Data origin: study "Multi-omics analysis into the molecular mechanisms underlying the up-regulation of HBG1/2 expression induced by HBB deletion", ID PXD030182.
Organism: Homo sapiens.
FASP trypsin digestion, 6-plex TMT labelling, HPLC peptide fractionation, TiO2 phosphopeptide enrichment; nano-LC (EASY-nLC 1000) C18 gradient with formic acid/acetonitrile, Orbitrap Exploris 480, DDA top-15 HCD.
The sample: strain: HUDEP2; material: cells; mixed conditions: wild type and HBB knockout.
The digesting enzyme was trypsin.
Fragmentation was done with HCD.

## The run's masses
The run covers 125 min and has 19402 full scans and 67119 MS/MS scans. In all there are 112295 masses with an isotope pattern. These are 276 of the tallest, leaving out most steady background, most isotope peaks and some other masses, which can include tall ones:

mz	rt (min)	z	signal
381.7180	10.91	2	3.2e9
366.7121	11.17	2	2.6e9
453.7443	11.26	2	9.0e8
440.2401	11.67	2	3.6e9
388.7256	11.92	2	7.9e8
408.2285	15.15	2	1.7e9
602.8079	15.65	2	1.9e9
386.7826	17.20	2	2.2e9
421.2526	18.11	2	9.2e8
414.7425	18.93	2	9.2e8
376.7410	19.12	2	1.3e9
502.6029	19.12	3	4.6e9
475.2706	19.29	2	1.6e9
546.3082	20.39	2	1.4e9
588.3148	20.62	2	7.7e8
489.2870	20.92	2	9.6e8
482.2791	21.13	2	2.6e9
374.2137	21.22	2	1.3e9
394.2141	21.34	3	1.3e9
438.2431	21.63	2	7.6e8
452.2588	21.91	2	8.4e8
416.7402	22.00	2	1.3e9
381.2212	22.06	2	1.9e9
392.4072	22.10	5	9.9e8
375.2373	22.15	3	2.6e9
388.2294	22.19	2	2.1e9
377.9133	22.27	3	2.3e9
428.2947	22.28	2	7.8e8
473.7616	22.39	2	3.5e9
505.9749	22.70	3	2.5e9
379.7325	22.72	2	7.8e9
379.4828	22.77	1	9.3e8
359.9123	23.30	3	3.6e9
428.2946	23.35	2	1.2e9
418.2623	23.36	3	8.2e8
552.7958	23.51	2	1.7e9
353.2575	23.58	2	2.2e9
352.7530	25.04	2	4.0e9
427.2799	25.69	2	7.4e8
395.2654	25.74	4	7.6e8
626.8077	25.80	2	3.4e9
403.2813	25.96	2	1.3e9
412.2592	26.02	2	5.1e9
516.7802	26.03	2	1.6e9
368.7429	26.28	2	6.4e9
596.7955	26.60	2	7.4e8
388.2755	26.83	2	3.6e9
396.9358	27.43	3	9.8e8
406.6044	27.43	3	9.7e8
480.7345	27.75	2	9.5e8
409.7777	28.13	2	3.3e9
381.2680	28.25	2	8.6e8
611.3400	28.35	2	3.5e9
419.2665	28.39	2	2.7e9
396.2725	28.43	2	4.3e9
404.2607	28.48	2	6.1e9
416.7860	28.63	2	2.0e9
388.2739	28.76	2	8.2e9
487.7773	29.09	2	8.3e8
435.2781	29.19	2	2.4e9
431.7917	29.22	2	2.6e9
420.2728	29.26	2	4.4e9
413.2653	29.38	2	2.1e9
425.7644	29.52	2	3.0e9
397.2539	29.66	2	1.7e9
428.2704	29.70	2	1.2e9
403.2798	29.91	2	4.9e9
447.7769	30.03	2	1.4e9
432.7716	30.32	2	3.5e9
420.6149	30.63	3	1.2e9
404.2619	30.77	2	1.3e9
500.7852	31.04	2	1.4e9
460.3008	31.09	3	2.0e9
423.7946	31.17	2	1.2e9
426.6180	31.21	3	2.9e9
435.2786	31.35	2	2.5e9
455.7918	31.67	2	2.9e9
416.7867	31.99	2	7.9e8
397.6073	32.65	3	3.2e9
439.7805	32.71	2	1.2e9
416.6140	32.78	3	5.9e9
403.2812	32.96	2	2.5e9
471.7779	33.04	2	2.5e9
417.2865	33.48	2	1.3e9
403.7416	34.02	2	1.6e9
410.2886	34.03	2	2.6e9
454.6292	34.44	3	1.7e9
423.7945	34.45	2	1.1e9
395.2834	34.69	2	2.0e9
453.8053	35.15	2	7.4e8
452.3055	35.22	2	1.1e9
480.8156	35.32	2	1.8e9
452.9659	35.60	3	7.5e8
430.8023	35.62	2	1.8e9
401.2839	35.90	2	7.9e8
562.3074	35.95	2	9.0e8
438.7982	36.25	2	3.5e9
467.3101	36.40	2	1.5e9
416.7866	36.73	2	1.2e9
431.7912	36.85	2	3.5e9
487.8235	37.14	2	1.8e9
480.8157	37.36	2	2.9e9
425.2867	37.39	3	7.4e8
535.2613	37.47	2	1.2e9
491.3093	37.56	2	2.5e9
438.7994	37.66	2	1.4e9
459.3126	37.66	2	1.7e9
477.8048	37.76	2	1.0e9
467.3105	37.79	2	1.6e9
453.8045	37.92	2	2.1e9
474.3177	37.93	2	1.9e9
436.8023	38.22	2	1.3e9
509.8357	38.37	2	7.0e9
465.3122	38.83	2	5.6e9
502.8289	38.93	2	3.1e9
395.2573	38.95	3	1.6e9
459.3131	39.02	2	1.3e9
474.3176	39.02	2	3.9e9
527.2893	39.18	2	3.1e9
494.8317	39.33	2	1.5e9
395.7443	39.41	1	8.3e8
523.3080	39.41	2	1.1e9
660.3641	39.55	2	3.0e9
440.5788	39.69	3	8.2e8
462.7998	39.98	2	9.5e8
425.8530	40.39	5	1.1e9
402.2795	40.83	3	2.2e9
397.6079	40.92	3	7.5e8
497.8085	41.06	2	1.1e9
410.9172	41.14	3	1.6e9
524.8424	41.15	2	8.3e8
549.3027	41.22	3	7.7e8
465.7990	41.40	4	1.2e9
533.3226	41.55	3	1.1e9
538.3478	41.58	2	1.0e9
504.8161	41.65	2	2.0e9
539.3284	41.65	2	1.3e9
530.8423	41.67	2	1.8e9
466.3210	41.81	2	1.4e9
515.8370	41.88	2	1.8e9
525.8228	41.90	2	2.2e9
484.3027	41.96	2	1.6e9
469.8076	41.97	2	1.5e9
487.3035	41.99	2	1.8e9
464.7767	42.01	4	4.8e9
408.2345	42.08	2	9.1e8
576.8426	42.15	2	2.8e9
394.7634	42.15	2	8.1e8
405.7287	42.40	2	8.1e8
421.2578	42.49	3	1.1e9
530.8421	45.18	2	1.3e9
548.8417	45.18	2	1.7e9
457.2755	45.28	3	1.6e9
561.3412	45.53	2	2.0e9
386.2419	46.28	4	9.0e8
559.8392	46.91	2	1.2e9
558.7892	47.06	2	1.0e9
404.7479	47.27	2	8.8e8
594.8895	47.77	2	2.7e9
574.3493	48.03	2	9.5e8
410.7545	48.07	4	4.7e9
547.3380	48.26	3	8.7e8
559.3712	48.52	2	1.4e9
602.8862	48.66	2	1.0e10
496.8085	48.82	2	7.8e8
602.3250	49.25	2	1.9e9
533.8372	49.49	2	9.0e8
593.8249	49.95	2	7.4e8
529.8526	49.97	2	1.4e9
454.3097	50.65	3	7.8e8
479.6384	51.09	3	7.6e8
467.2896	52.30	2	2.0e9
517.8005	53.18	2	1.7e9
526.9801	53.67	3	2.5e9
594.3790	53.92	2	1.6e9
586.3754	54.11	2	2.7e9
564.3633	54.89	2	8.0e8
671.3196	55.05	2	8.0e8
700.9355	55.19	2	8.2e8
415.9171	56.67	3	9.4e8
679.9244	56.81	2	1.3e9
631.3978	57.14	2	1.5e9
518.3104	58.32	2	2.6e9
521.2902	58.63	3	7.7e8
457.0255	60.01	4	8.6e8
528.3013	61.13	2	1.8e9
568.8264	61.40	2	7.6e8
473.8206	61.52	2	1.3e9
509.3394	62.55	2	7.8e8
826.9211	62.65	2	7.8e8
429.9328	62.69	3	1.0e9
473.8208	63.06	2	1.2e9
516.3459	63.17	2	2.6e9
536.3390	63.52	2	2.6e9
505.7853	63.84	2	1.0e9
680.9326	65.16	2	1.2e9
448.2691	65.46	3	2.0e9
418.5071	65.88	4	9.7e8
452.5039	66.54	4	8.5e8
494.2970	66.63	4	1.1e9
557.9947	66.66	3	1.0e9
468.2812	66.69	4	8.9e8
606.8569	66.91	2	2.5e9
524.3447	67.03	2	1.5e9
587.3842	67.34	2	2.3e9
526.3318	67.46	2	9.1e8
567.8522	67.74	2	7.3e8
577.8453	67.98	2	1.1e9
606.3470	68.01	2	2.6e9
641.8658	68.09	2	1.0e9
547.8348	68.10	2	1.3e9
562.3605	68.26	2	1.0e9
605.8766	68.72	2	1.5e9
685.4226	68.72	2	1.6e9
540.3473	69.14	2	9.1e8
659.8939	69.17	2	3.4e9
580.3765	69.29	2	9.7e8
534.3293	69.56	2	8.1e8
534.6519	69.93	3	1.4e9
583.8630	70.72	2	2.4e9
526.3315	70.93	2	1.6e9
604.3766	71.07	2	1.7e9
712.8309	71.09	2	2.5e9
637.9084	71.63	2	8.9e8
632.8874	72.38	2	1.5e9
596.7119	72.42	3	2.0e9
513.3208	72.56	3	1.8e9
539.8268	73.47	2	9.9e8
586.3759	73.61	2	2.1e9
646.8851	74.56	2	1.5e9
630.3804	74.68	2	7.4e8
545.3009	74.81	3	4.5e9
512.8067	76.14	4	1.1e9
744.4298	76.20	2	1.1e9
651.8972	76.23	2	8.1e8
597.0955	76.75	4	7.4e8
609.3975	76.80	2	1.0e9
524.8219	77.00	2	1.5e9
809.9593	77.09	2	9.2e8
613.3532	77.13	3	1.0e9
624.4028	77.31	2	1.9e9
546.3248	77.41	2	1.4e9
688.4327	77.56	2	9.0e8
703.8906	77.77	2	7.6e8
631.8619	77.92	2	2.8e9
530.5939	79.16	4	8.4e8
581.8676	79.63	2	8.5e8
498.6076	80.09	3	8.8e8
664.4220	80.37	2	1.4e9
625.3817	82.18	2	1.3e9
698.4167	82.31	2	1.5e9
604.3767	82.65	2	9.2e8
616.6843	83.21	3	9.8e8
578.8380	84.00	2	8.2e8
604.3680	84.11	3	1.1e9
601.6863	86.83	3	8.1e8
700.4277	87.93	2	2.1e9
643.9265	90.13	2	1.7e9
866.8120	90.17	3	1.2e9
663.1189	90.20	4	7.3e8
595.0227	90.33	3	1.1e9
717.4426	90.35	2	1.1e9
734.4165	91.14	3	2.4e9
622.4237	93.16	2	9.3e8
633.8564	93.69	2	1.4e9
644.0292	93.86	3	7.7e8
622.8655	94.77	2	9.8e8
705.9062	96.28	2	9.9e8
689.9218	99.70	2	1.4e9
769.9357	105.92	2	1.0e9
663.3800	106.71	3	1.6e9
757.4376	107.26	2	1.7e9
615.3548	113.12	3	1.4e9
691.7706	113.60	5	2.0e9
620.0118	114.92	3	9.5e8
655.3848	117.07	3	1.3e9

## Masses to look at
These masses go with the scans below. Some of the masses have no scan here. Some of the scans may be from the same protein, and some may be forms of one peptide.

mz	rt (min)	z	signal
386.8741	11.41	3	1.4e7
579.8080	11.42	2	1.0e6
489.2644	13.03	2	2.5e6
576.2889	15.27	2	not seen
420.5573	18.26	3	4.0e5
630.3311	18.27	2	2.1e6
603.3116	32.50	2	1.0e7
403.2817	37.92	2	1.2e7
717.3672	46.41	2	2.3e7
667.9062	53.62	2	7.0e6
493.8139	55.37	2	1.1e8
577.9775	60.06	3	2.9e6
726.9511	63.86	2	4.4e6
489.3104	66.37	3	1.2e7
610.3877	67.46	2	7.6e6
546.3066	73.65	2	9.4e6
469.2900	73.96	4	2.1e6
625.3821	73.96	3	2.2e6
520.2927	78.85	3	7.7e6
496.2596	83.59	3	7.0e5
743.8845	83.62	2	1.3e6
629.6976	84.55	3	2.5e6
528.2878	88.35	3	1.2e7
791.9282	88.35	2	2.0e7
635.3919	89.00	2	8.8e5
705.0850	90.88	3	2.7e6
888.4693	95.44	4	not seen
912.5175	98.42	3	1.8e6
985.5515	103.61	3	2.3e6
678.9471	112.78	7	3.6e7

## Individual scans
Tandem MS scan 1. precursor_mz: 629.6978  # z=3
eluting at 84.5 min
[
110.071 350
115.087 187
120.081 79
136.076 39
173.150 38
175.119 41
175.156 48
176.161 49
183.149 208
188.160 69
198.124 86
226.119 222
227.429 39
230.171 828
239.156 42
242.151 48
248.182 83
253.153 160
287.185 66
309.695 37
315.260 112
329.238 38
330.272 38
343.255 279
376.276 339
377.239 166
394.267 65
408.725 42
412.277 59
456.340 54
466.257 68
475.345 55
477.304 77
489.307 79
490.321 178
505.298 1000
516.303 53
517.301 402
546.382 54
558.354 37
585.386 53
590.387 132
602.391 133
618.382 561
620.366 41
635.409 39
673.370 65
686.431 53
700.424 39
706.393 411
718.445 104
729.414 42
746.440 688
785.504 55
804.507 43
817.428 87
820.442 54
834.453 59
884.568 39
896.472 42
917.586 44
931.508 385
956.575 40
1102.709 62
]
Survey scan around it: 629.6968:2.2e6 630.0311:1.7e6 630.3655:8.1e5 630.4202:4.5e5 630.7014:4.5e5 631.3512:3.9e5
Ions assigned: 376.276 -> y1 +K[+229.1629], 490.321 -> y2 +N, 706.393 -> y4 +SE, 834.453 -> y5 +Q, 931.508 -> y6 +P, 466.257 -> y6++, 377.239 -> b1 +[+229.1629]-F, 505.298 -> b2 +Q, 618.382 -> b3 +I, 746.440 -> b4 +Q, 956.575 -> b6 +PL, 817.428 -> y5-NH3, 408.725 -> y5-H2O++, 729.414 -> b4-NH3, 477.304 -> a2, 590.387 -> a3, 718.445 -> a4, 198.124 -> QP-CO internal, 226.119 -> QP internal, 242.151 -> QI internal, 120.081 -> imm. F, 230.171 -> cleaved tag
Peptide candidates:
* [+229.1629]-FQIQPLPQSENK[+229.1629], probability 0.99
Protein: PHD finger protein 21A (PHF21A, Q96BD5)
Apparently also in the isolation window: [+229.1629]-LIETVVK[+229.1629] (2+), giving 456.340 -> b2, 475.345 -> y2, 585.386 -> b3, 686.431 -> b4, 804.507 -> y5, 884.568 -> b6, 917.586 -> y6

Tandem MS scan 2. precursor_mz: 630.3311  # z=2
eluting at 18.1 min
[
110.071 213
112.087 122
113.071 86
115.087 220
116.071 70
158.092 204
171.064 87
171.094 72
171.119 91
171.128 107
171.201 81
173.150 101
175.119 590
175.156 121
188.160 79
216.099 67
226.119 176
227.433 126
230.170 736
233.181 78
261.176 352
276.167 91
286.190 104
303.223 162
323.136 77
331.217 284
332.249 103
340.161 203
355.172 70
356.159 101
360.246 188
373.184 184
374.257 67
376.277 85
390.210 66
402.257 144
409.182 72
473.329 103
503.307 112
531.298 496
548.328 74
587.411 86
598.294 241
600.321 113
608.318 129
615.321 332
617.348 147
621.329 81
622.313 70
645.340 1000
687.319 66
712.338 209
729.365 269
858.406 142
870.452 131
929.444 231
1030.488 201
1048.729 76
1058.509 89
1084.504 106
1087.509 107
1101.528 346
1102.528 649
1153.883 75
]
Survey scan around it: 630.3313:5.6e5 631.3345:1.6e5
Ions assigned: 175.119 -> y1 +R, 276.167 -> y2 +T, 390.210 -> y3 +N, 615.321 -> y5 +PQ, 729.365 -> y6 +N, 858.406 -> y7 +E, 929.444 -> y8 +A, 331.217 -> b1 +[+229.1629]-T, 402.257 -> b2 +A, 531.298 -> b3 +E, 645.340 -> b4 +N, 870.452 -> b6 +PQ, 158.092 -> y1-NH3, 373.184 -> y3-NH3, 598.294 -> y5-NH3, 712.338 -> y6-NH3, 303.223 -> a1, 374.257 -> a2, 503.307 -> a3, 617.348 -> a4, 621.329 -> parent-H2O++, 216.099 -> NT internal, 226.119 -> PQ internal, 340.161 -> NPQ internal, 112.087 -> imm. R-NH3, 230.170 -> cleaved tag
Peptide candidates:
* [+229.1629]-TAENPQNTR, probability 0.99
Protein: HSPB1-associated protein 1 (HSPBAP1, Q96EW2)

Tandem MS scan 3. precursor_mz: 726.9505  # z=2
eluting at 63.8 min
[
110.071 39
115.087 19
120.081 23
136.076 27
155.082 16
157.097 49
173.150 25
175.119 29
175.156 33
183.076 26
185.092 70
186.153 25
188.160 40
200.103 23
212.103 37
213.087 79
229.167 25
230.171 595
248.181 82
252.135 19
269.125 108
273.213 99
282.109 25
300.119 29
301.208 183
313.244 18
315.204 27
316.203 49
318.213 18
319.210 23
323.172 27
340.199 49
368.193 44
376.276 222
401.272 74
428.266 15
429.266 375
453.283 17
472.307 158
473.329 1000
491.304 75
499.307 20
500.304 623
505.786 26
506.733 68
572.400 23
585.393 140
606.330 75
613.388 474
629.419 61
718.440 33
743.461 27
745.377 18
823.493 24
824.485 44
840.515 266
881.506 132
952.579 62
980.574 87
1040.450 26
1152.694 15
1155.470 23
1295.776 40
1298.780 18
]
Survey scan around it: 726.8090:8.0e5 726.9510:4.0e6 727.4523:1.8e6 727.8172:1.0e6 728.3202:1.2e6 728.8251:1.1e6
Ions assigned: 376.276 -> y1 +K[+229.1629], 473.329 -> y2 +P, 572.400 -> y3 +V, 629.419 -> y4 +G, 743.461 -> y5 +N, 840.515 -> y6 +P, 1152.694 -> y9 +QAL, 301.208 -> b1 +[+229.1629]-A, 429.266 -> b2 +Q, 500.304 -> b3 +A, 613.388 -> b4 +L, 824.485 -> b6 +PN, 881.506 -> b7 +G, 980.574 -> b8 +V, 823.493 -> y6-NH3, 273.213 -> a1, 401.272 -> a2, 472.307 -> a3, 585.393 -> a4, 952.579 -> a8, 718.440 -> parent-NH3++, 157.097 -> GV internal, 200.103 -> QA internal, 212.103 -> PN internal, 269.125 -> PNG internal, 368.193 -> PNGV internal, 230.171 -> cleaved tag
Peptide candidates:
* [+229.1629]-AQALPNGVPK[+229.1629], probability 0.99
Protein: (E3-independent) E2 ubiquitin-conjugating enzyme (UBE2O, Q9C0C9)

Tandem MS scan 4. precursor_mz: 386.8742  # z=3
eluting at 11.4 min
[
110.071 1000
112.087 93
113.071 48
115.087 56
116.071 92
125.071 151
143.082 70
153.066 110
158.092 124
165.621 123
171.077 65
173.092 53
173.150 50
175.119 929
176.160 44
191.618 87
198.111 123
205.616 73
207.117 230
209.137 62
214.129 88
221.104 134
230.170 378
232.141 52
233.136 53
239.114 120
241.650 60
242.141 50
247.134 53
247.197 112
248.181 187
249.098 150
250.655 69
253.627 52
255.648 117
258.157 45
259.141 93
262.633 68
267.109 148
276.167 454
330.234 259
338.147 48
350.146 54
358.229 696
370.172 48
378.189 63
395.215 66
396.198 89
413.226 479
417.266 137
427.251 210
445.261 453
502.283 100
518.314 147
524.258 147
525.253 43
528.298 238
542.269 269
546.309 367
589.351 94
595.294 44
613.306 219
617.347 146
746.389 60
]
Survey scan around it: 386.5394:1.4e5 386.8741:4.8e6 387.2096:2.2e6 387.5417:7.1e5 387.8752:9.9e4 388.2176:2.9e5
Ions assigned: 175.119 -> y1 +R, 276.167 -> y2 +T, 413.226 -> y3 +H, 207.117 -> y3++, 542.269 -> y4 +E, 613.306 -> y5 +A, 358.229 -> b1 +[+229.1629]-Q, 445.261 -> b2 +S, 546.309 -> b3 +T, 617.347 -> b4 +A, 746.389 -> b5 +E, 158.092 -> y1-NH3, 258.157 -> y2-H2O, 259.141 -> y2-NH3, 395.215 -> y3-H2O, 396.198 -> y3-NH3, 198.111 -> y3-H2O++, 524.258 -> y4-H2O, 262.633 -> y4-H2O++, 595.294 -> y5-H2O, 427.251 -> b2-H2O, 528.298 -> b3-H2O, 330.234 -> a1, 417.266 -> a2, 518.314 -> a3, 589.351 -> a4, 173.092 -> TA internal, 221.104 -> HT-H2O internal, 239.114 -> HT internal, 249.098 -> EH-H2O internal, 267.109 -> EH internal, 338.147 -> AEH internal, 110.071 -> imm. H, 112.087 -> imm. R-NH3, 230.170 -> cleaved tag
Peptide candidates:
* [+229.1629]-QSTAEHTR, probability 0.99
Protein: Vacuolar protein sorting-associated protein 72 homolog (VPS72, Q15906)

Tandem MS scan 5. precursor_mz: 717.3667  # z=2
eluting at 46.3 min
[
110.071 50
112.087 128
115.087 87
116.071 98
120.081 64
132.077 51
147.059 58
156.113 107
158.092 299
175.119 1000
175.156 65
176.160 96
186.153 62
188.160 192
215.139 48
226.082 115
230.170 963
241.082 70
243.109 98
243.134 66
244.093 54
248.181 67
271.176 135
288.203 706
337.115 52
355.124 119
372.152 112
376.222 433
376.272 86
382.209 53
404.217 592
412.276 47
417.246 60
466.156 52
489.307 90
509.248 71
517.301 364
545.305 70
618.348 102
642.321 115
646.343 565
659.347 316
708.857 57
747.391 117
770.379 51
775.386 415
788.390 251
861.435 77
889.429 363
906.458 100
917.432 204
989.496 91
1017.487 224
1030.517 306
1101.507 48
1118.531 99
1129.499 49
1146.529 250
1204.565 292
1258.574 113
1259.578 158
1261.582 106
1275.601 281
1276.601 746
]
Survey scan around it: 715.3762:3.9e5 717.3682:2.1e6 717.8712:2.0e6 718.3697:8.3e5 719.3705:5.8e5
Ions assigned: 175.119 -> y1 +R, 288.203 -> y2 +L, 417.246 -> y3 +E, 545.305 -> y4 +Q, 659.347 -> y5 +N, 788.390 -> y6 +E, 917.432 -> y7 +E, 1030.517 -> y8 +L, 404.217 -> b1 +[+229.1629]-C[+71.0371], 517.301 -> b2 +L, 646.343 -> b3 +E, 775.386 -> b4 +E, 889.429 -> b5 +N, 1017.487 -> b6 +Q, 1146.529 -> b7 +E, 158.092 -> y1-NH3, 271.176 -> y2-NH3, 642.321 -> y5-NH3, 770.379 -> y6-H2O, 1129.499 -> b7-NH3, 376.222 -> a1, 489.307 -> a2, 618.348 -> a3, 747.391 -> a4, 861.435 -> a5, 989.496 -> a6, 1118.531 -> a7, 708.857 -> parent-NH3++, 215.139 -> LE-CO internal, 226.082 -> EN-H2O internal, 243.109 -> NQ internal, 243.134 -> LE internal, 244.093 -> EN internal, 372.152 -> ENQ internal, 112.087 -> imm. R-NH3, 230.170 -> cleaved tag
Peptide candidates:
* [+229.1629]-C[+71.0371]LEENQELR, probability 0.90
Protein: NF-kappa-B essential modulator (IKBKG, Q9Y6K9)

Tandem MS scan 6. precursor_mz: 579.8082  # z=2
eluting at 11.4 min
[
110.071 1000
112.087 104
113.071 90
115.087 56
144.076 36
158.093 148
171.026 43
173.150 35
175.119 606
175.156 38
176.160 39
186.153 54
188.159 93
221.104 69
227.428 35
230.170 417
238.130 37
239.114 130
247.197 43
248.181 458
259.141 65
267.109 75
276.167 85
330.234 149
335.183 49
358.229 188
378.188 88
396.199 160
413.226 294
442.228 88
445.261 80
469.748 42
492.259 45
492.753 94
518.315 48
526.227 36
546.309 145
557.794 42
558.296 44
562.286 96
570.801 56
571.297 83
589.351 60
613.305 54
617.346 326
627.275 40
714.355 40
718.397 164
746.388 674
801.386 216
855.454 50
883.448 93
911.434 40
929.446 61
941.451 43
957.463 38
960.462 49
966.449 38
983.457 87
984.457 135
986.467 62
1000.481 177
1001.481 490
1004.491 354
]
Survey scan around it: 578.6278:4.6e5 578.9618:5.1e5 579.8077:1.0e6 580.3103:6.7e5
Same neutral mass as scan 4, in a different charge state and at about the same time. Recurring here: that scan's b2, b3, b4, b5, y1, y2, y3 and y5.
Ions assigned: 175.119 -> y1 +R, 276.167 -> y2 +T, 413.226 -> y3 +H, 613.305 -> y5 +AE, 714.355 -> y6 +T, 801.386 -> y7 +S, 358.229 -> b1 +[+229.1629]-Q, 445.261 -> b2 +S, 546.309 -> b3 +T, 617.346 -> b4 +A, 746.388 -> b5 +E, 883.448 -> b6 +H, 442.228 -> b6++, 492.753 -> b7++ +T, 158.093 -> y1-NH3, 259.141 -> y2-NH3, 396.199 -> y3-NH3, 330.234 -> a1, 518.315 -> a3, 589.351 -> a4, 718.397 -> a5, 855.454 -> a6, 570.801 -> parent-H2O++, 571.297 -> parent-NH3++, 221.104 -> HT-H2O internal, 239.114 -> HT internal, 267.109 -> EH internal, 110.071 -> imm. H, 112.087 -> imm. R-NH3, 230.170 -> cleaved tag
Peptide candidates:
* [+229.1629]-QSTAEHTR, probability 0.99
Protein: Vacuolar protein sorting-associated protein 72 homolog (VPS72, Q15906)

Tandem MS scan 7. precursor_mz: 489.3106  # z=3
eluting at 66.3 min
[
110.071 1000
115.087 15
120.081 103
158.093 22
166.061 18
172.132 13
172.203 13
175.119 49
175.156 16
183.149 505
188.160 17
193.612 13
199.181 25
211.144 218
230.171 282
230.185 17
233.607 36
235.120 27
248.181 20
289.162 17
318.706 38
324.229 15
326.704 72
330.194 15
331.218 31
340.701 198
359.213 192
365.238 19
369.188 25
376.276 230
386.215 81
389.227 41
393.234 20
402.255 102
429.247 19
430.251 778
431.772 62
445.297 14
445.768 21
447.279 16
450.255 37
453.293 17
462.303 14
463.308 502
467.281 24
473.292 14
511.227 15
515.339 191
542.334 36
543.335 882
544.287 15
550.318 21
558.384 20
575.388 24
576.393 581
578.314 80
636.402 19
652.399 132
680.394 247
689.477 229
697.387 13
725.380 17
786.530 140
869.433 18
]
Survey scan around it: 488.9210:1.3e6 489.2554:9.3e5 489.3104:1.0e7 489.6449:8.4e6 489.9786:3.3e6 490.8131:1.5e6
Ions assigned: 376.276 -> y1 +K[+229.1629], 463.308 -> y2 +S, 576.393 -> y3 +L, 689.477 -> y4 +L, 786.530 -> y5 +P, 359.213 -> b1 +[+229.1629]-E, 430.251 -> b2 +A, 543.335 -> b3 +I, 680.394 -> b4 +H, 340.701 -> b4++, 389.227 -> b5++ +P, 445.768 -> b6++ +L, 445.297 -> y2-H2O, 558.384 -> y3-H2O, 453.293 -> y6-H2O++, 331.218 -> a1, 402.255 -> a2, 515.339 -> a3, 652.399 -> a4, 183.149 -> PL-CO internal, 211.144 -> PL internal, 235.120 -> HP internal, 324.229 -> PLL internal, 110.071 -> imm. H, 230.171 -> cleaved tag
Peptide candidates:
* [+229.1629]-EAIHPLLSK[+229.1629], probability 0.99
Protein: Cap-specific mRNA (nucleoside-2'-O-)-methyltransferase 2 (CMTR2, Q8IYT2)

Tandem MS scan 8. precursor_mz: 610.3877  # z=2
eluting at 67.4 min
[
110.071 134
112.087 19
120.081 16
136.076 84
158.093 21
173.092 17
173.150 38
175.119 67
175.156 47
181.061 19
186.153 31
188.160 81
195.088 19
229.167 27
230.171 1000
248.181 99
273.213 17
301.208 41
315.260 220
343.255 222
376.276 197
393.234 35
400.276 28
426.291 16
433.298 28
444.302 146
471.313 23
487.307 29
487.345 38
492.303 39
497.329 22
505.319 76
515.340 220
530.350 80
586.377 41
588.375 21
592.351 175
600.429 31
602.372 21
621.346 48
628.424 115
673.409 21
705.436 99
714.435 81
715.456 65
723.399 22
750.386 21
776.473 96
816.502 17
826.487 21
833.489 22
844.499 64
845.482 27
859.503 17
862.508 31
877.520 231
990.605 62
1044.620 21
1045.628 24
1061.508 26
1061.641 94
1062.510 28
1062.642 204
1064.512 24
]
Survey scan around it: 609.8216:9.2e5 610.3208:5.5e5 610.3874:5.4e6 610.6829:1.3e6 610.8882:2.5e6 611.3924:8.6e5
Ions assigned: 376.276 -> y1 +K[+229.1629], 505.319 -> y2 +E, 592.351 -> y3 +S, 705.436 -> y4 +L, 776.473 -> y5 +A, 877.520 -> y6 +T, 343.255 -> b1 +[+229.1629]-I, 444.302 -> b2 +T, 515.340 -> b3 +A, 628.424 -> b4 +L, 715.456 -> b5 +S, 844.499 -> b6 +E, 487.307 -> y2-H2O, 859.503 -> y6-H2O, 426.291 -> b2-H2O, 497.329 -> b3-H2O, 826.487 -> b6-H2O, 315.260 -> a1, 487.345 -> a3, 600.429 -> a4, 816.502 -> a6, 173.092 -> TA internal, 230.171 -> cleaved tag
Peptide candidates:
* [+229.1629]-ITALSEK[+229.1629], probability 0.99
Protein: PHD finger protein 21A (PHF21A, Q96BD5)

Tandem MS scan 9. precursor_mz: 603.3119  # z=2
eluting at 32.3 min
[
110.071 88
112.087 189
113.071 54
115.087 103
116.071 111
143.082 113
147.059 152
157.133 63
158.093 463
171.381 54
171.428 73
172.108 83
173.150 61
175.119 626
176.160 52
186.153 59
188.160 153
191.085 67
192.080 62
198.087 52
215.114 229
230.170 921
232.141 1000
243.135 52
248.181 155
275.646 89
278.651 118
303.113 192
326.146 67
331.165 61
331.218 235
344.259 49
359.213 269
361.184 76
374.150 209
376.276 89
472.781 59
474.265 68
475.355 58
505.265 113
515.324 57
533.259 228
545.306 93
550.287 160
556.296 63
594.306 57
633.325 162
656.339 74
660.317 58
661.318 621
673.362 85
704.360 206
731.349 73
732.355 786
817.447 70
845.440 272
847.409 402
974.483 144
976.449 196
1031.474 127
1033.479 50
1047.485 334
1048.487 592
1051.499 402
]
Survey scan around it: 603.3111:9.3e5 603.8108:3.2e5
Ions assigned: 175.119 -> y1 +R, 232.141 -> y2 +G, 361.184 -> y3 +E, 474.265 -> y4 +L, 545.306 -> y5 +A, 673.362 -> y6 +Q, 847.409 -> y7 +C[+71.0371], 359.213 -> b1 +[+229.1629]-E, 533.259 -> b2 +C[+71.0371], 661.318 -> b3 +Q, 732.355 -> b4 +A, 845.440 -> b5 +L, 974.483 -> b6 +E, 158.093 -> y1-NH3, 215.114 -> y2-NH3, 656.339 -> y6-NH3, 331.218 -> a1, 505.265 -> a2, 633.325 -> a3, 704.360 -> a4, 817.447 -> a5, 594.306 -> parent-H2O++, 243.135 -> LE internal, 303.113 -> C[+71.0371]Q internal, 374.150 -> C[+71.0371]QA internal, 112.087 -> imm. R-NH3, 230.170 -> cleaved tag
Peptide candidates:
* [+229.1629]-EC[+71.0371]QALEGR, probability 0.90
Protein: NF-kappa-B essential modulator (IKBKG, Q9Y6K9)

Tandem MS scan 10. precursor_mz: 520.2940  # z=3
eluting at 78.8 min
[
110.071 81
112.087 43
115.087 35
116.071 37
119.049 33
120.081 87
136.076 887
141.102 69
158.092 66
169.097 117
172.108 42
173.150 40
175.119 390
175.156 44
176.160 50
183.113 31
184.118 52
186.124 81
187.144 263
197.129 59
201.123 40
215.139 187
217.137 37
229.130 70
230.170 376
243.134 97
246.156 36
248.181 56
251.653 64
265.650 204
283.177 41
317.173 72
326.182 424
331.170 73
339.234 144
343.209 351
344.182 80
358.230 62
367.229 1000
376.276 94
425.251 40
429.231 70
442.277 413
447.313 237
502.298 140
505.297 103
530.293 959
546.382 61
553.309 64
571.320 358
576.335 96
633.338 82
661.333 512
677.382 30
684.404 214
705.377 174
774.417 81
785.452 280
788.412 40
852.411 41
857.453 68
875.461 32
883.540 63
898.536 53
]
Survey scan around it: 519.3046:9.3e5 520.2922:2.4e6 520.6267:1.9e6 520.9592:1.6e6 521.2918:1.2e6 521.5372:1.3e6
Ions assigned: 175.119 -> y1 +R, 246.156 -> y2 +A, 343.209 -> y3 +P, 172.108 -> y3++, 442.277 -> y4 +V, 571.320 -> y5 +E, 684.404 -> y6 +L, 785.452 -> y7 +T, 898.536 -> y8 +I, 367.229 -> b1 +[+229.1629]-H, 184.118 -> b1++, 530.293 -> b2 +Y, 265.650 -> b2++, 661.333 -> b3 +M, 331.170 -> b3++, 774.417 -> b4 +I, 875.461 -> b5 +T, 158.092 -> y1-NH3, 229.130 -> y2-NH3, 326.182 -> y3-NH3, 425.251 -> y4-NH3, 553.309 -> y5-H2O, 857.453 -> b5-H2O, 429.231 -> b5-H2O++, 339.234 -> a1, 502.298 -> a2, 633.338 -> a3, 141.102 -> PA-CO internal, 169.097 -> PA internal, 187.144 -> IT-CO internal, 197.129 -> VP internal, 215.139 -> IT internal, 243.134 -> LE internal, 344.182 -> TLE internal, 110.071 -> imm. H, 112.087 -> imm. R-NH3, 136.076 -> imm. Y, 230.170 -> cleaved tag
Peptide candidates:
* [+229.1629]-HYMITLEVPAR, probability 0.99
Protein: Mitochondrial chaperone BCS1 (BCS1L, Q9Y276)

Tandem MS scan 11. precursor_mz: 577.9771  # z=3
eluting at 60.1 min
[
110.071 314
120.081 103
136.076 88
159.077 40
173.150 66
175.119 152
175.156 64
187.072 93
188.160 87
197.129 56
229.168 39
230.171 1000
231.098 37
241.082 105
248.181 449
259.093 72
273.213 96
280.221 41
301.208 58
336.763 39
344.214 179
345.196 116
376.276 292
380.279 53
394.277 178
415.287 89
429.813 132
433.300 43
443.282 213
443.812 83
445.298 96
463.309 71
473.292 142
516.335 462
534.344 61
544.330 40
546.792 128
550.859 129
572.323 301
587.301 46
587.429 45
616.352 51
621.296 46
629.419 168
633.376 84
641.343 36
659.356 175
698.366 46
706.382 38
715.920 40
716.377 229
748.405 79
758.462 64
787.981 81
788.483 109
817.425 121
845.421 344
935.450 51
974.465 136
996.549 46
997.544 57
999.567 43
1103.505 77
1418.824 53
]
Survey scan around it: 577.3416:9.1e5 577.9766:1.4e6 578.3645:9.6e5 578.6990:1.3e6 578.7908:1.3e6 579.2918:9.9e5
Ions assigned: no ion series assigned
Peptide candidates: unidentified

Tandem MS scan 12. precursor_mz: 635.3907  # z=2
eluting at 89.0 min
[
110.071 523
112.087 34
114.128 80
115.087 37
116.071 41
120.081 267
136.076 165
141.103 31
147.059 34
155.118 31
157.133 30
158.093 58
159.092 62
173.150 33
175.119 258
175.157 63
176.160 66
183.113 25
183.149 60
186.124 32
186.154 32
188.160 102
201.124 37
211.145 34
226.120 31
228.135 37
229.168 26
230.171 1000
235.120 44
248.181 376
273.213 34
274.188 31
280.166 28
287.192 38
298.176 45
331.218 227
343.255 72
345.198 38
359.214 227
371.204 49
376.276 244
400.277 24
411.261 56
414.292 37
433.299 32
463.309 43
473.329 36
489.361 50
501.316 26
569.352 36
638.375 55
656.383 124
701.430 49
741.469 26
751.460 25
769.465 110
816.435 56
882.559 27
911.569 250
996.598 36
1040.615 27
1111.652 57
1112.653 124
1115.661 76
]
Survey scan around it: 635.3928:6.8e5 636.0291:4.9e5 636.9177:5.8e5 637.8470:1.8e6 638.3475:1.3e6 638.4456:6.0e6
Ions assigned: 175.119 -> y1 +R, 274.188 -> y2 +V, 501.316 -> y4 +IN, 701.430 -> y6 +SL, 911.569 -> y8 +PL, 359.214 -> b1 +[+229.1629]-E, 569.352 -> b3 +PL, 656.383 -> b4 +S, 769.465 -> b5 +L, 882.559 -> b6 +I, 996.598 -> b7 +N, 158.093 -> y1-NH3, 371.204 -> y3-NH3, 638.375 -> b4-H2O, 751.460 -> b5-H2O, 331.218 -> a1, 741.469 -> a5, 280.166 -> PLS-H2O internal, 298.176 -> PLS internal, 411.261 -> PLSL internal, 112.087 -> imm. R-NH3, 230.171 -> cleaved tag
Peptide candidates:
* [+229.1629]-EPLSLINVR, probability 0.99
Protein: Serine/threonine-protein phosphatase PGAM5, mitochondrial (PGAM5, Q96HS1)

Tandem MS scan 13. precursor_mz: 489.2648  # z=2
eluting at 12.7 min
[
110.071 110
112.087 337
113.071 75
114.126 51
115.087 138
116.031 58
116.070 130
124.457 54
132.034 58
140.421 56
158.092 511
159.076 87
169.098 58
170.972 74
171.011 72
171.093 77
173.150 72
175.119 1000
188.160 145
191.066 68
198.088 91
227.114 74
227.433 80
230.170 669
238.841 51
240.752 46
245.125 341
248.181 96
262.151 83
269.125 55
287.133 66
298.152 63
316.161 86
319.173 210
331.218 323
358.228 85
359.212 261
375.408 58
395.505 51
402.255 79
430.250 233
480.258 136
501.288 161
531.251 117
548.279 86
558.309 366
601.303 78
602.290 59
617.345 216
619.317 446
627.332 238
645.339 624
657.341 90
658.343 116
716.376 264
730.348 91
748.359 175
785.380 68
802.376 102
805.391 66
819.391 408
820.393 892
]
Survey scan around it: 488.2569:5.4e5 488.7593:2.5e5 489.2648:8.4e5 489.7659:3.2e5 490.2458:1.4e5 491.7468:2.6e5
Ions assigned: 175.119 -> y1 +R, 262.151 -> y2 +S, 548.279 -> y6, 619.317 -> y7 +A, 359.212 -> b1 +[+229.1629]-E, 430.250 -> b2 +A, 501.288 -> b3 +A, 558.309 -> b4 +G, 645.339 -> b5 +S, 716.376 -> b6 +A, 158.092 -> y1-NH3, 245.125 -> y2-NH3, 316.161 -> y3-NH3, 531.251 -> y6-NH3, 601.303 -> y7-H2O, 602.290 -> y7-NH3, 627.332 -> b5-H2O, 331.218 -> a1, 402.255 -> a2, 617.345 -> a5, 480.258 -> parent-H2O++, 159.076 -> SA internal, 287.133 -> AAGS internal, 112.087 -> imm. R-NH3, 230.170 -> cleaved tag
Peptide candidates:
* [+229.1629]-EAAGSASR, probability 0.99
Protein: CCR4-NOT transcription complex subunit 11 (CNOT11, Q9UKZ1)

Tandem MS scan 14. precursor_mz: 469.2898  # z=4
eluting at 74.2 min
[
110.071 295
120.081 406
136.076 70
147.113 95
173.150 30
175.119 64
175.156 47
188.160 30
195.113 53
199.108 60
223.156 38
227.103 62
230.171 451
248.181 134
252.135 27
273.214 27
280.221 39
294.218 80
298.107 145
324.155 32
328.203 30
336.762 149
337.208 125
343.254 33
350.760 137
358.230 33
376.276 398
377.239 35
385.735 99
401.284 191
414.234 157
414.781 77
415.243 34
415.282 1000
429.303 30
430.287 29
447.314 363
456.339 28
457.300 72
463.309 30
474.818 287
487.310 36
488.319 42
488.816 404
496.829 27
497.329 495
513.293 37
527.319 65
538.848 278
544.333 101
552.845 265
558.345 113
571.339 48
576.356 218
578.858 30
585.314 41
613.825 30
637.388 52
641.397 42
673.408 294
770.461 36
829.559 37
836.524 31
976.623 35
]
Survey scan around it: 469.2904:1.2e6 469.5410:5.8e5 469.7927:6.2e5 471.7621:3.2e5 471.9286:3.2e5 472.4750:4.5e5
Ions assigned: 376.276 -> y1 +K[+229.1629], 447.314 -> y2 +A, 576.356 -> y3 +E, 673.408 -> y4 +P, 337.208 -> y4++, 770.461 -> y5 +P, 385.735 -> y5++, 294.218 -> b1++ +[+229.1629]-K[+229.1629], 350.760 -> b2++ +I, 829.559 -> b3 +E, 415.282 -> b3++, 976.623 -> b4 +F, 488.816 -> b4++, 552.845 -> b5++ +Q, 429.303 -> y2-H2O, 430.287 -> y2-NH3, 558.345 -> y3-H2O, 328.203 -> y4-H2O++, 544.333 -> b5-NH3++, 195.113 -> PP internal, 199.108 -> PE-CO internal, 227.103 -> PE internal, 324.155 -> PPE internal, 120.081 -> imm. F, 230.171 -> cleaved tag
Peptide candidates:
* [+229.1629]-K[+229.1629]IEFQPPEAK[+229.1629], probability 0.99
Protein: (E3-independent) E2 ubiquitin-conjugating enzyme (UBE2O, Q9C0C9)

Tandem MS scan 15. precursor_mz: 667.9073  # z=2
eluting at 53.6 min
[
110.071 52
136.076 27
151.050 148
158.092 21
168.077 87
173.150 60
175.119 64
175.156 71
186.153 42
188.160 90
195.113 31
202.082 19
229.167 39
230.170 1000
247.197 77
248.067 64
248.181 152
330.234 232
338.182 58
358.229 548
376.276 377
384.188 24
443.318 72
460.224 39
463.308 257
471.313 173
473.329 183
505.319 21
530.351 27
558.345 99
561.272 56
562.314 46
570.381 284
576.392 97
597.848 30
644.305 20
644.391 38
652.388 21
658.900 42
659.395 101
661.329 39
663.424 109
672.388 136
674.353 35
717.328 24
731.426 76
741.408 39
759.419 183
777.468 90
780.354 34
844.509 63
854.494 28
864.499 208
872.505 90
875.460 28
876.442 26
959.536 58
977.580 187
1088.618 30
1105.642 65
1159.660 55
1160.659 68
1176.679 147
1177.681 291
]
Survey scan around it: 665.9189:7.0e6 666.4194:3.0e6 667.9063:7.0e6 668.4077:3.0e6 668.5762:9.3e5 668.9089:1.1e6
Ions assigned: 376.276 -> y1 +K[+229.1629], 463.308 -> y2 +S, 576.392 -> y3 +I, 663.424 -> y4 +S, 777.468 -> y5 +N, 864.499 -> y6 +S, 977.580 -> y7 +L, 358.229 -> b1 +[+229.1629]-Q, 471.313 -> b2 +L, 558.345 -> b3 +S, 672.388 -> b4 +N, 759.419 -> b5 +S, 872.505 -> b6 +I, 959.536 -> b7 +S, 741.408 -> b5-H2O, 854.494 -> b6-H2O, 330.234 -> a1, 443.318 -> a2, 530.351 -> a3, 644.391 -> a4, 731.426 -> a5, 844.509 -> a6, 658.900 -> parent-H2O++, 659.395 -> parent-NH3++, 202.082 -> SN internal, 230.170 -> cleaved tag
Peptide candidates:
* [+229.1629]-QLSNSISK[+229.1629], probability 0.99
Protein: PHD finger protein 21A (PHF21A, Q96BD5)
Apparently also in the isolation window: [+229.1629]-DDTIPPEYR (2+), giving 175.119 -> y1, 338.182 -> y2, 460.224 -> b2, 561.272 -> b3, 661.329 -> y5, 674.353 -> b4, 875.460 -> y7

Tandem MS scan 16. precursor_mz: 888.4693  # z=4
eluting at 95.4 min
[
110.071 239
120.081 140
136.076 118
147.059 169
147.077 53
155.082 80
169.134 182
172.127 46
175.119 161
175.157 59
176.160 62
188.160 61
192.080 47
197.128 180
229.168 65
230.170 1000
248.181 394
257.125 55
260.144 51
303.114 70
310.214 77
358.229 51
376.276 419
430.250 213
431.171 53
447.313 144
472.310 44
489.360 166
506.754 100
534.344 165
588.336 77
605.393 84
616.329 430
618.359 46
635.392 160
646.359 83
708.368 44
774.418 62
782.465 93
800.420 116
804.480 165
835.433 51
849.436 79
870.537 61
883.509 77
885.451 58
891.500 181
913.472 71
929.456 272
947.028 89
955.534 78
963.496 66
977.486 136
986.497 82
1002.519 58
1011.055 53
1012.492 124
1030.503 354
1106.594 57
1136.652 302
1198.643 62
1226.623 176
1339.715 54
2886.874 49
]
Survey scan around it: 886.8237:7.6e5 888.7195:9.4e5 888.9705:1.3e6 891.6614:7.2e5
Ions assigned: 376.276 -> y1 +K[+229.1629], 447.313 -> y2 +A, 534.344 -> y3 +S, 635.392 -> y4 +T, 782.465 -> y5 +F, 883.509 -> y6 +T, 1136.652 -> y9 +PGV, 804.480 -> y12++ +GGK[+229.1629], 891.500 -> y13++ +C[+71.0371], 955.534 -> y14++ +Q, 1106.594 -> y16++ +C[+71.0371]Q, 430.250 -> b2 +[+229.1629]-AE, 616.329 -> b3 +W, 800.420 -> b5 +PS, 929.456 -> b6 +E, 1030.503 -> b7 +T, 1226.623 -> b9 +PV, 1339.715 -> b10 +L, 947.028 -> y14-NH3++, 1011.055 -> y15-NH3++, 1012.492 -> b7-H2O, 588.336 -> a3, 155.082 -> PG internal, 169.134 -> PV-CO internal, 197.128 -> PV internal, 257.125 -> QQ internal, 303.114 -> C[+71.0371]Q internal, 310.214 -> PVL internal, 431.171 -> C[+71.0371]QQ internal, 472.310 -> GGK[+229.1629] internal, 646.359 -> C[+71.0371]GGK[+229.1629] internal, 120.081 -> imm. F, 230.170 -> cleaved tag
Peptide candidates:
* [+229.1629]-AEWPSETPVLC[+71.0371]QQC[+71.0371]GGK[+229.1629]PGVTFTSAK[+229.1629], probability 0.90
Protein: (E3-independent) E2 ubiquitin-conjugating enzyme (UBE2O, Q9C0C9)

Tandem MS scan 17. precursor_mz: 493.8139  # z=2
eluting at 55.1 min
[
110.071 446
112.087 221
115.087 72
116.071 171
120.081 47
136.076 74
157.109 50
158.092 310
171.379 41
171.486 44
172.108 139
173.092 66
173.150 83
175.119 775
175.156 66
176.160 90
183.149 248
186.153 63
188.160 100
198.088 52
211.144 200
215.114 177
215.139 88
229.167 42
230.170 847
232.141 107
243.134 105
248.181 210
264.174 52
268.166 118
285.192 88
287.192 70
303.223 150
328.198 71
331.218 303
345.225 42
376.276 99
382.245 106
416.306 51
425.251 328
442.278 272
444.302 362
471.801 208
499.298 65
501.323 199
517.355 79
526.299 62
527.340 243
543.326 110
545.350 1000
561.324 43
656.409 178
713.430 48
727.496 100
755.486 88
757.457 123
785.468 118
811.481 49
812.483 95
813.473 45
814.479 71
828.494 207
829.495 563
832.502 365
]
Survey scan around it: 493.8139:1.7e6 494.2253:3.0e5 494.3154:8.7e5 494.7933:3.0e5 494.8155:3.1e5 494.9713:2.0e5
Ions assigned: 175.119 -> y1 +R, 232.141 -> y2 +G, 345.225 -> y3 +L, 442.278 -> y4 +P, 543.326 -> y5 +T, 656.409 -> y6 +L, 331.218 -> b1 +[+229.1629]-T, 444.302 -> b2 +L, 545.350 -> b3 +T, 755.486 -> b5 +PL, 157.109 -> y1-H2O, 158.092 -> y1-NH3, 215.114 -> y2-NH3, 328.198 -> y3-NH3, 425.251 -> y4-NH3, 526.299 -> y5-NH3, 527.340 -> b3-H2O, 303.223 -> a1, 416.306 -> a2, 517.355 -> a3, 727.496 -> a5, 183.149 -> PL-CO internal, 211.144 -> PL internal, 215.139 -> LT internal, 268.166 -> PLG internal, 112.087 -> imm. R-NH3, 230.170 -> cleaved tag
Peptide candidates:
* [+229.1629]-TLTPLGR, probability 0.99
Protein: Serine/threonine-protein phosphatase PGAM5, mitochondrial (PGAM5, Q96HS1)

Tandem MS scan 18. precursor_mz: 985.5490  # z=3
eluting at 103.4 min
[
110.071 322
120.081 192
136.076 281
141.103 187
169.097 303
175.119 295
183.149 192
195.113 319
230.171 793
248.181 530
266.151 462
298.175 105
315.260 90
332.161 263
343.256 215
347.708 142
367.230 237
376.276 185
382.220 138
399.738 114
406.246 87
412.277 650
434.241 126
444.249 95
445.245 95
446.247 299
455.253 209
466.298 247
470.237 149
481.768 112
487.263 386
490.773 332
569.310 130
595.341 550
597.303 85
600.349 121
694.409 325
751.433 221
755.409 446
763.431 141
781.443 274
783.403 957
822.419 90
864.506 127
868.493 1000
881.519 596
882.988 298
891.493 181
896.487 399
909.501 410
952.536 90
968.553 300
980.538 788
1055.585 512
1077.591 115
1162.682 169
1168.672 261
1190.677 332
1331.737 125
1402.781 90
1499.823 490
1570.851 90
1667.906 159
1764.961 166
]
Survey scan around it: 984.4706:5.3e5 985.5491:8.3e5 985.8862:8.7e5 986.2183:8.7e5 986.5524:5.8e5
Ions assigned: 175.119 -> y1 +R, 487.263 -> y4 +PSQ, 600.349 -> y5 +L, 881.519 -> y8 +PLA, 968.553 -> y9 +S, 1055.585 -> y10 +S, 1168.672 -> y11 +L, 1331.737 -> y12 +Y, 1402.781 -> y13 +A, 1499.823 -> y14 +P, 1570.851 -> y15 +A, 1667.906 -> y16 +P, 1764.961 -> y17 +P, 882.988 -> y17++, 367.230 -> b1 +[+229.1629]-H, 466.298 -> b2 +V, 595.341 -> b3 +E, 298.175 -> b3++, 694.409 -> b4 +V, 347.708 -> b4++, 781.443 -> b5 +S, 909.501 -> b6 +Q, 455.253 -> b6++, 980.538 -> b7 +A, 490.773 -> b7++, 1077.591 -> b8 +P, 1190.677 -> b9 +L, 470.237 -> y4-NH3, 763.431 -> b5-H2O, 382.220 -> b5-H2O++, 891.493 -> b6-H2O, 446.247 -> b6-H2O++, 481.768 -> b7-H2O++, 952.536 -> a7, 1162.682 -> a9, 141.103 -> AP-CO internal, 169.097 -> AP internal, 195.113 -> PP internal, 266.151 -> PPA internal, 332.161 -> PAY internal, 434.241 -> PPAPA internal, 445.245 -> PAYL internal, 597.303 -> PPAPAY internal, 110.071 -> imm. H, 136.076 -> imm. Y, 230.171 -> cleaved tag
Peptide candidates:
* [+229.1629]-HVEVSQAPLPPAPAYLSSPLALPSQR, probability 0.99
Protein: NF-kappa-B essential modulator (IKBKG, Q9Y6K9)

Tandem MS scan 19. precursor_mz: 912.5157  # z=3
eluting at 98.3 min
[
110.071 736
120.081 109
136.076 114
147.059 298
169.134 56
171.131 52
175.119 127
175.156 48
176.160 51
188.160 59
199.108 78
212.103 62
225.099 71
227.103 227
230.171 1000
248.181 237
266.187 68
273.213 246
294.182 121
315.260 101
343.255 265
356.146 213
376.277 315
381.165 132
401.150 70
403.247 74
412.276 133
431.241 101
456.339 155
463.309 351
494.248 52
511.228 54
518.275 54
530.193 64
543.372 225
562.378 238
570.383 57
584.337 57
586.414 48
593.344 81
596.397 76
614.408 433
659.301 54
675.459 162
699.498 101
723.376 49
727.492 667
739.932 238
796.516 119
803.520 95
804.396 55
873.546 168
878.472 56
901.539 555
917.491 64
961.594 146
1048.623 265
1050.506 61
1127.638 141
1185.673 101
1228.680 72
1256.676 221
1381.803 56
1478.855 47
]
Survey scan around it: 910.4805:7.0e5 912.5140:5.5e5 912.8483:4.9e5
Ions assigned: 376.277 -> y1 +K[+229.1629], 463.309 -> y2 +S, 562.378 -> y3 +V, 675.459 -> y4 +I, 803.520 -> y5 +Q, 961.594 -> y7 +SA, 1048.623 -> y8 +S, 1185.673 -> y9 +H, 593.344 -> y9++, 1381.803 -> y11 +PV, 1478.855 -> y12 +P, 739.932 -> y12++, 343.255 -> b1 +[+229.1629]-L, 456.339 -> b2 +L, 543.372 -> b3 +S, 614.408 -> b4 +A, 727.492 -> b5 +L, 901.539 -> b6 +C[+71.0371], 1127.638 -> b8 +PE, 1256.676 -> b9 +E, 584.337 -> y9-H2O++, 596.397 -> b4-H2O, 878.472 -> b14-H2O++, 315.260 -> a1, 586.414 -> a4, 699.498 -> a5, 873.546 -> a6, 1228.680 -> a9, 199.108 -> PE-CO internal, 225.099 -> HS internal, 227.103 -> PE internal, 294.182 -> PPV internal, 356.146 -> PEE internal, 401.150 -> C[+71.0371]PE internal, 431.241 -> PPVH internal, 518.275 -> PPVHS internal, 530.193 -> C[+71.0371]PEE internal, 110.071 -> imm. H, 230.171 -> cleaved tag
Peptide candidates:
* [+229.1629]-LLSALC[+71.0371]PEEPPVHSSAQIVSK[+229.1629] at M+1, probability 0.90
Protein: Translation initiation factor eIF2B subunit gamma (EIF2B3, Q9NR50)

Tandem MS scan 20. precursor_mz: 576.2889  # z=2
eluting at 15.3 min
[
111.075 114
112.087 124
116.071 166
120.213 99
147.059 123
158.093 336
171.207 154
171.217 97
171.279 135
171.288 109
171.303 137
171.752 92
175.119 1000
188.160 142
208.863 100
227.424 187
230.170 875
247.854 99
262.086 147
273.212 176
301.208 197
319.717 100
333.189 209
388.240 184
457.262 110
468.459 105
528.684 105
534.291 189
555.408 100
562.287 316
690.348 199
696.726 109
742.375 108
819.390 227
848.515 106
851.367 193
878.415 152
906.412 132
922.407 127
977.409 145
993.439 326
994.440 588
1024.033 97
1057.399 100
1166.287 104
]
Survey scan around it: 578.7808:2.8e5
Ions assigned: 175.119 -> y1 +R, 333.189 -> y3 +SA, 851.367 -> y7, 301.208 -> b1 +[+229.1629]-A, 388.240 -> b2 +S, 562.287 -> b3 +C[+71.0371], 690.348 -> b4 +Q, 819.390 -> b5 +E, 906.412 -> b6 +S, 158.093 -> y1-NH3, 273.212 -> a1, 534.291 -> a3, 112.087 -> imm. R-NH3, 230.170 -> cleaved tag
Peptide candidates:
* [+229.1629]-ASC[+71.0371]QESAR, probability 0.90
Protein: NF-kappa-B essential modulator (IKBKG, Q9Y6K9)

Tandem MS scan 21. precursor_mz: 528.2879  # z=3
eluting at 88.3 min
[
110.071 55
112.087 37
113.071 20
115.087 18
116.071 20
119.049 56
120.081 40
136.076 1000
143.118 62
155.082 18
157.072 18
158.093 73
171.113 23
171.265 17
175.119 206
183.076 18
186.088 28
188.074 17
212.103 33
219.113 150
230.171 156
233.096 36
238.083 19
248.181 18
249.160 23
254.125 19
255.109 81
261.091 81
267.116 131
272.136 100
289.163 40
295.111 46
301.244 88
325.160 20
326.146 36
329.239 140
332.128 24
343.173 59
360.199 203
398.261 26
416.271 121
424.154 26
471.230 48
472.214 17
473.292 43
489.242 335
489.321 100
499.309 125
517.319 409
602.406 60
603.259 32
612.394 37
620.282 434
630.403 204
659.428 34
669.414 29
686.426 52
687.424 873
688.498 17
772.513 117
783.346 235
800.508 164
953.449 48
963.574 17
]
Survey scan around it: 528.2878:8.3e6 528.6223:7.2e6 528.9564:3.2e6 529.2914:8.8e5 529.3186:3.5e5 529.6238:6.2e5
Ions assigned: 175.119 -> y1 +R, 289.163 -> y2 +N, 360.199 -> y3 +A, 489.242 -> y4 +E, 620.282 -> y5 +M, 783.346 -> y6 +Y, 953.449 -> y8 +GL, 329.239 -> b1 +[+229.1629]-V, 416.271 -> b2 +S, 517.319 -> b3 +T, 630.403 -> b4 +L, 687.424 -> b5 +G, 800.508 -> b6 +L, 963.574 -> b7 +Y, 158.093 -> y1-NH3, 272.136 -> y2-NH3, 343.173 -> y3-NH3, 471.230 -> y4-H2O, 472.214 -> y4-NH3, 603.259 -> y5-NH3, 398.261 -> b2-H2O, 499.309 -> b3-H2O, 612.394 -> b4-H2O, 669.414 -> b5-H2O, 301.244 -> a1, 489.321 -> a3, 602.406 -> a4, 659.428 -> a5, 772.513 -> a6, 143.118 -> LG-CO internal, 171.113 -> LG internal, 186.088 -> AN internal, 233.096 -> ME-CO internal, 261.091 -> ME internal, 267.116 -> YM-CO internal, 295.111 -> YM internal, 332.128 -> MEA internal, 424.154 -> YME internal, 112.087 -> imm. R-NH3, 136.076 -> imm. Y, 230.171 -> cleaved tag
Peptide candidates:
* [+229.1629]-VSTLGLYMEANR, probability 0.99
Protein: Translation initiation factor eIF2B subunit gamma (EIF2B3, Q9NR50)

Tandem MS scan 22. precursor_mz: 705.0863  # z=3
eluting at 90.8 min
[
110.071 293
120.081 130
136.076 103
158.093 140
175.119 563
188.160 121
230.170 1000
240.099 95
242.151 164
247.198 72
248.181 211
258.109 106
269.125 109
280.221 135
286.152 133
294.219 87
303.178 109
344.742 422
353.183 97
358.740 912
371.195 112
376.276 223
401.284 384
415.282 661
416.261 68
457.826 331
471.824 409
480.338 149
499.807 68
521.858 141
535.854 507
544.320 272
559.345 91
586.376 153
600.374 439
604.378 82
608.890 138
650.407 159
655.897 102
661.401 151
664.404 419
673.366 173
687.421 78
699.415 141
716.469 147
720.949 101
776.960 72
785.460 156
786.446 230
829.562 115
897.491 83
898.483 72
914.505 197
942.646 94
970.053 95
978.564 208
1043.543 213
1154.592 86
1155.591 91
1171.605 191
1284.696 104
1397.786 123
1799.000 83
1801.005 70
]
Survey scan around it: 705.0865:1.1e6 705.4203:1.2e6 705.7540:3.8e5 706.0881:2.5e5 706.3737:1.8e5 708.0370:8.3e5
Ions assigned: 175.119 -> y1 +R, 303.178 -> y2 +Q, 416.261 -> y3 +L, 544.320 -> y4 +Q, 673.366 -> y5 +E, 786.446 -> y6 +L, 914.505 -> y7 +Q, 1043.543 -> y8 +E, 1171.605 -> y9 +Q, 1284.696 -> y10 +L, 1397.786 -> y11 +L, 294.219 -> b1++ +[+229.1629]-K[+229.1629], 716.469 -> b2 +E, 358.740 -> b2++, 829.562 -> b3 +L, 415.282 -> b3++, 942.646 -> b4 +L, 471.824 -> b4++, 535.854 -> b5++ +Q, 600.374 -> b6++ +E, 664.404 -> b7++ +Q, 720.949 -> b8++ +L, 785.460 -> b9++ +E, 970.053 -> b12++ +QLQ, 158.093 -> y1-NH3, 286.152 -> y2-NH3, 897.491 -> y7-NH3, 1154.592 -> y9-NH3, 655.897 -> b7-NH3++, 776.960 -> b9-NH3++, 699.415 -> parent-NH3+++, 240.099 -> QE-H2O internal, 242.151 -> LQ internal, 258.109 -> QE internal, 353.183 -> LQE-H2O internal, 371.195 -> LQE internal, 230.170 -> cleaved tag, 1155.591 -> y9-NH3 isotope
Peptide candidates:
* [+229.1629]-K[+229.1629]ELLQEQLEQLQR, probability 0.99
Protein: NF-kappa-B essential modulator (IKBKG, Q9Y6K9)

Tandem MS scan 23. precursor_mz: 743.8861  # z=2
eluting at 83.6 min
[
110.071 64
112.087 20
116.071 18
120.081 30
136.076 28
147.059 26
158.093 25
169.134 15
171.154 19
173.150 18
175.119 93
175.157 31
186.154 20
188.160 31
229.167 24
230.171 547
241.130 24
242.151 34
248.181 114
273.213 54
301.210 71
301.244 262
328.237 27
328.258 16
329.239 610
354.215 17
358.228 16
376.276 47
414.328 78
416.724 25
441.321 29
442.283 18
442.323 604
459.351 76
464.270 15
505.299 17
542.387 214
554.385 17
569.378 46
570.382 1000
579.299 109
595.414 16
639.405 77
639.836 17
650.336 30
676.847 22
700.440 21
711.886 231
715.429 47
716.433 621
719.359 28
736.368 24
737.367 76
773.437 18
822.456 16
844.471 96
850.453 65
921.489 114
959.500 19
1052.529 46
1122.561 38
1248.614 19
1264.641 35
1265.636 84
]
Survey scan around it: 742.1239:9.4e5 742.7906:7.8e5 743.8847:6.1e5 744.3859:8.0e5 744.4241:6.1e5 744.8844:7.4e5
Ions assigned: 175.119 -> y1 +R, 301.210 -> b1 +[+229.1629]-A, 464.270 -> b2 +Y, 579.299 -> b3 +D, 650.336 -> b4 +A, 737.367 -> b5 +S, 850.453 -> b6 +L, 921.489 -> b7 +A, 1052.529 -> b8 +M, 158.093 -> y1-NH3, 773.437 -> y7-CH4SO, 844.471 -> y8-CH4SO, 959.500 -> y9-CH4SO, 1122.561 -> y10-CH4SO, 719.359 -> b5-H2O, 273.213 -> a1, 822.456 -> a6, 711.886 -> parent-CH4SO++, 112.087 -> imm. R-NH3, 136.076 -> imm. Y, 230.171 -> cleaved tag
Peptide candidates:
* [+229.1629]-AYDASLAMLM[+15.9949]R, probability 0.85
* [+229.1629]-AYDASLAM[+15.9949]LMR, probability 0.05
Same sequence; the site is what is uncertain.
Protein: Translation initiation factor eIF2B subunit gamma (EIF2B3, Q9NR50)

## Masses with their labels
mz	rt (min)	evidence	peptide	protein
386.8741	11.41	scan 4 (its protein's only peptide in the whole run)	[+229.1629]-QSTAEHTR	VPS72 (rests on one peptide)
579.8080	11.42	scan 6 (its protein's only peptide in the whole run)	[+229.1629]-QSTAEHTR	VPS72 (rests on one peptide)
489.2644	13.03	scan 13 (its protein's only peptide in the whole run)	[+229.1629]-EAAGSASR	CNOT11 (rests on one peptide)
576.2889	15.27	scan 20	[+229.1629]-ASC[+71.0371]QESAR	IKBKG
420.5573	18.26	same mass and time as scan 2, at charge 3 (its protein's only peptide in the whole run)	[+229.1629]-TAENPQNTR	HSPBAP1 (rests on one peptide)
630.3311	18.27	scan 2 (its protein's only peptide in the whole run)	[+229.1629]-TAENPQNTR	HSPBAP1 (rests on one peptide)
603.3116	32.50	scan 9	[+229.1629]-EC[+71.0371]QALEGR	IKBKG
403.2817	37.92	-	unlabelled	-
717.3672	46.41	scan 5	[+229.1629]-C[+71.0371]LEENQELR	IKBKG
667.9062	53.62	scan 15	[+229.1629]-QLSNSISK[+229.1629]	PHF21A
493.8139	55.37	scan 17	[+229.1629]-TLTPLGR	PGAM5
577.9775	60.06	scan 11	unlabelled	-
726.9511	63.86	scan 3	[+229.1629]-AQALPNGVPK[+229.1629]	UBE2O
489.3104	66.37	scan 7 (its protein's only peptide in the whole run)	[+229.1629]-EAIHPLLSK[+229.1629]	CMTR2 (rests on one peptide)
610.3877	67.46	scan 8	[+229.1629]-ITALSEK[+229.1629]	PHF21A
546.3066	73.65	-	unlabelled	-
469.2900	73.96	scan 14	[+229.1629]-K[+229.1629]IEFQPPEAK[+229.1629]	UBE2O
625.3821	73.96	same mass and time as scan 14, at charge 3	[+229.1629]-K[+229.1629]IEFQPPEAK[+229.1629]	UBE2O
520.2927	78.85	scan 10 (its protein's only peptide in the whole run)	[+229.1629]-HYMITLEVPAR	BCS1L (rests on one peptide)
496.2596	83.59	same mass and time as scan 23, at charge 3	[+229.1629]-AYDASLAMLM[+15.9949]R (site uncertain)	EIF2B3
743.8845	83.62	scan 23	[+229.1629]-AYDASLAMLM[+15.9949]R (site uncertain)	EIF2B3
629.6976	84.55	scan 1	[+229.1629]-FQIQPLPQSENK[+229.1629]	PHF21A
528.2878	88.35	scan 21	[+229.1629]-VSTLGLYMEANR	EIF2B3
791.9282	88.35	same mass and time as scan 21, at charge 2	[+229.1629]-VSTLGLYMEANR	EIF2B3
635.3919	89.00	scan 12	[+229.1629]-EPLSLINVR	PGAM5
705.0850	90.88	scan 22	[+229.1629]-K[+229.1629]ELLQEQLEQLQR	IKBKG
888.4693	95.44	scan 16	[+229.1629]-AEWPSETPVLC[+71.0371]QQC[+71.0371]GGK[+229.1629]PGVTFTSAK[+229.1629]	UBE2O
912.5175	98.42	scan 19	[+229.1629]-LLSALC[+71.0371]PEEPPVHSSAQIVSK[+229.1629] at M+1	EIF2B3
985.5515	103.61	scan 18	[+229.1629]-HVEVSQAPLPPAPAYLSSPLALPSQR	IKBKG
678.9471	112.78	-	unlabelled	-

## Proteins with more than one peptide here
- Scans 1, 8 and 15: 3 peptides of PHD finger protein 21A (PHF21A, Q96BD5). These scans cover residues 44-50, 72-83 and 589-596 of its 680 residues.
- Scans 3, 14 and 16: 3 peptides of (E3-independent) E2 ubiquitin-conjugating enzyme (UBE2O, Q9C0C9). These scans cover residues 900-925, 943-952 and 1155-1164 of its 1292 residues.
- Scans 5, 9, 18, 20 and 22: 5 peptides of NF-kappa-B essential modulator (IKBKG, Q9Y6K9). These scans cover residues 54-62, 166-173, 326-338, 345-352 and 360-385 of its 419 residues.
- Scans 12 and 17: 2 peptides of Serine/threonine-protein phosphatase PGAM5, mitochondrial (PGAM5, Q96HS1). These scans cover residues 66-74 and 119-125 of its 289 residues.
- Scans 19, 21 and 23: 3 peptides of Translation initiation factor eIF2B subunit gamma (EIF2B3, Q9NR50). These scans cover residues 123-133, 313-324 and 329-349 of its 452 residues.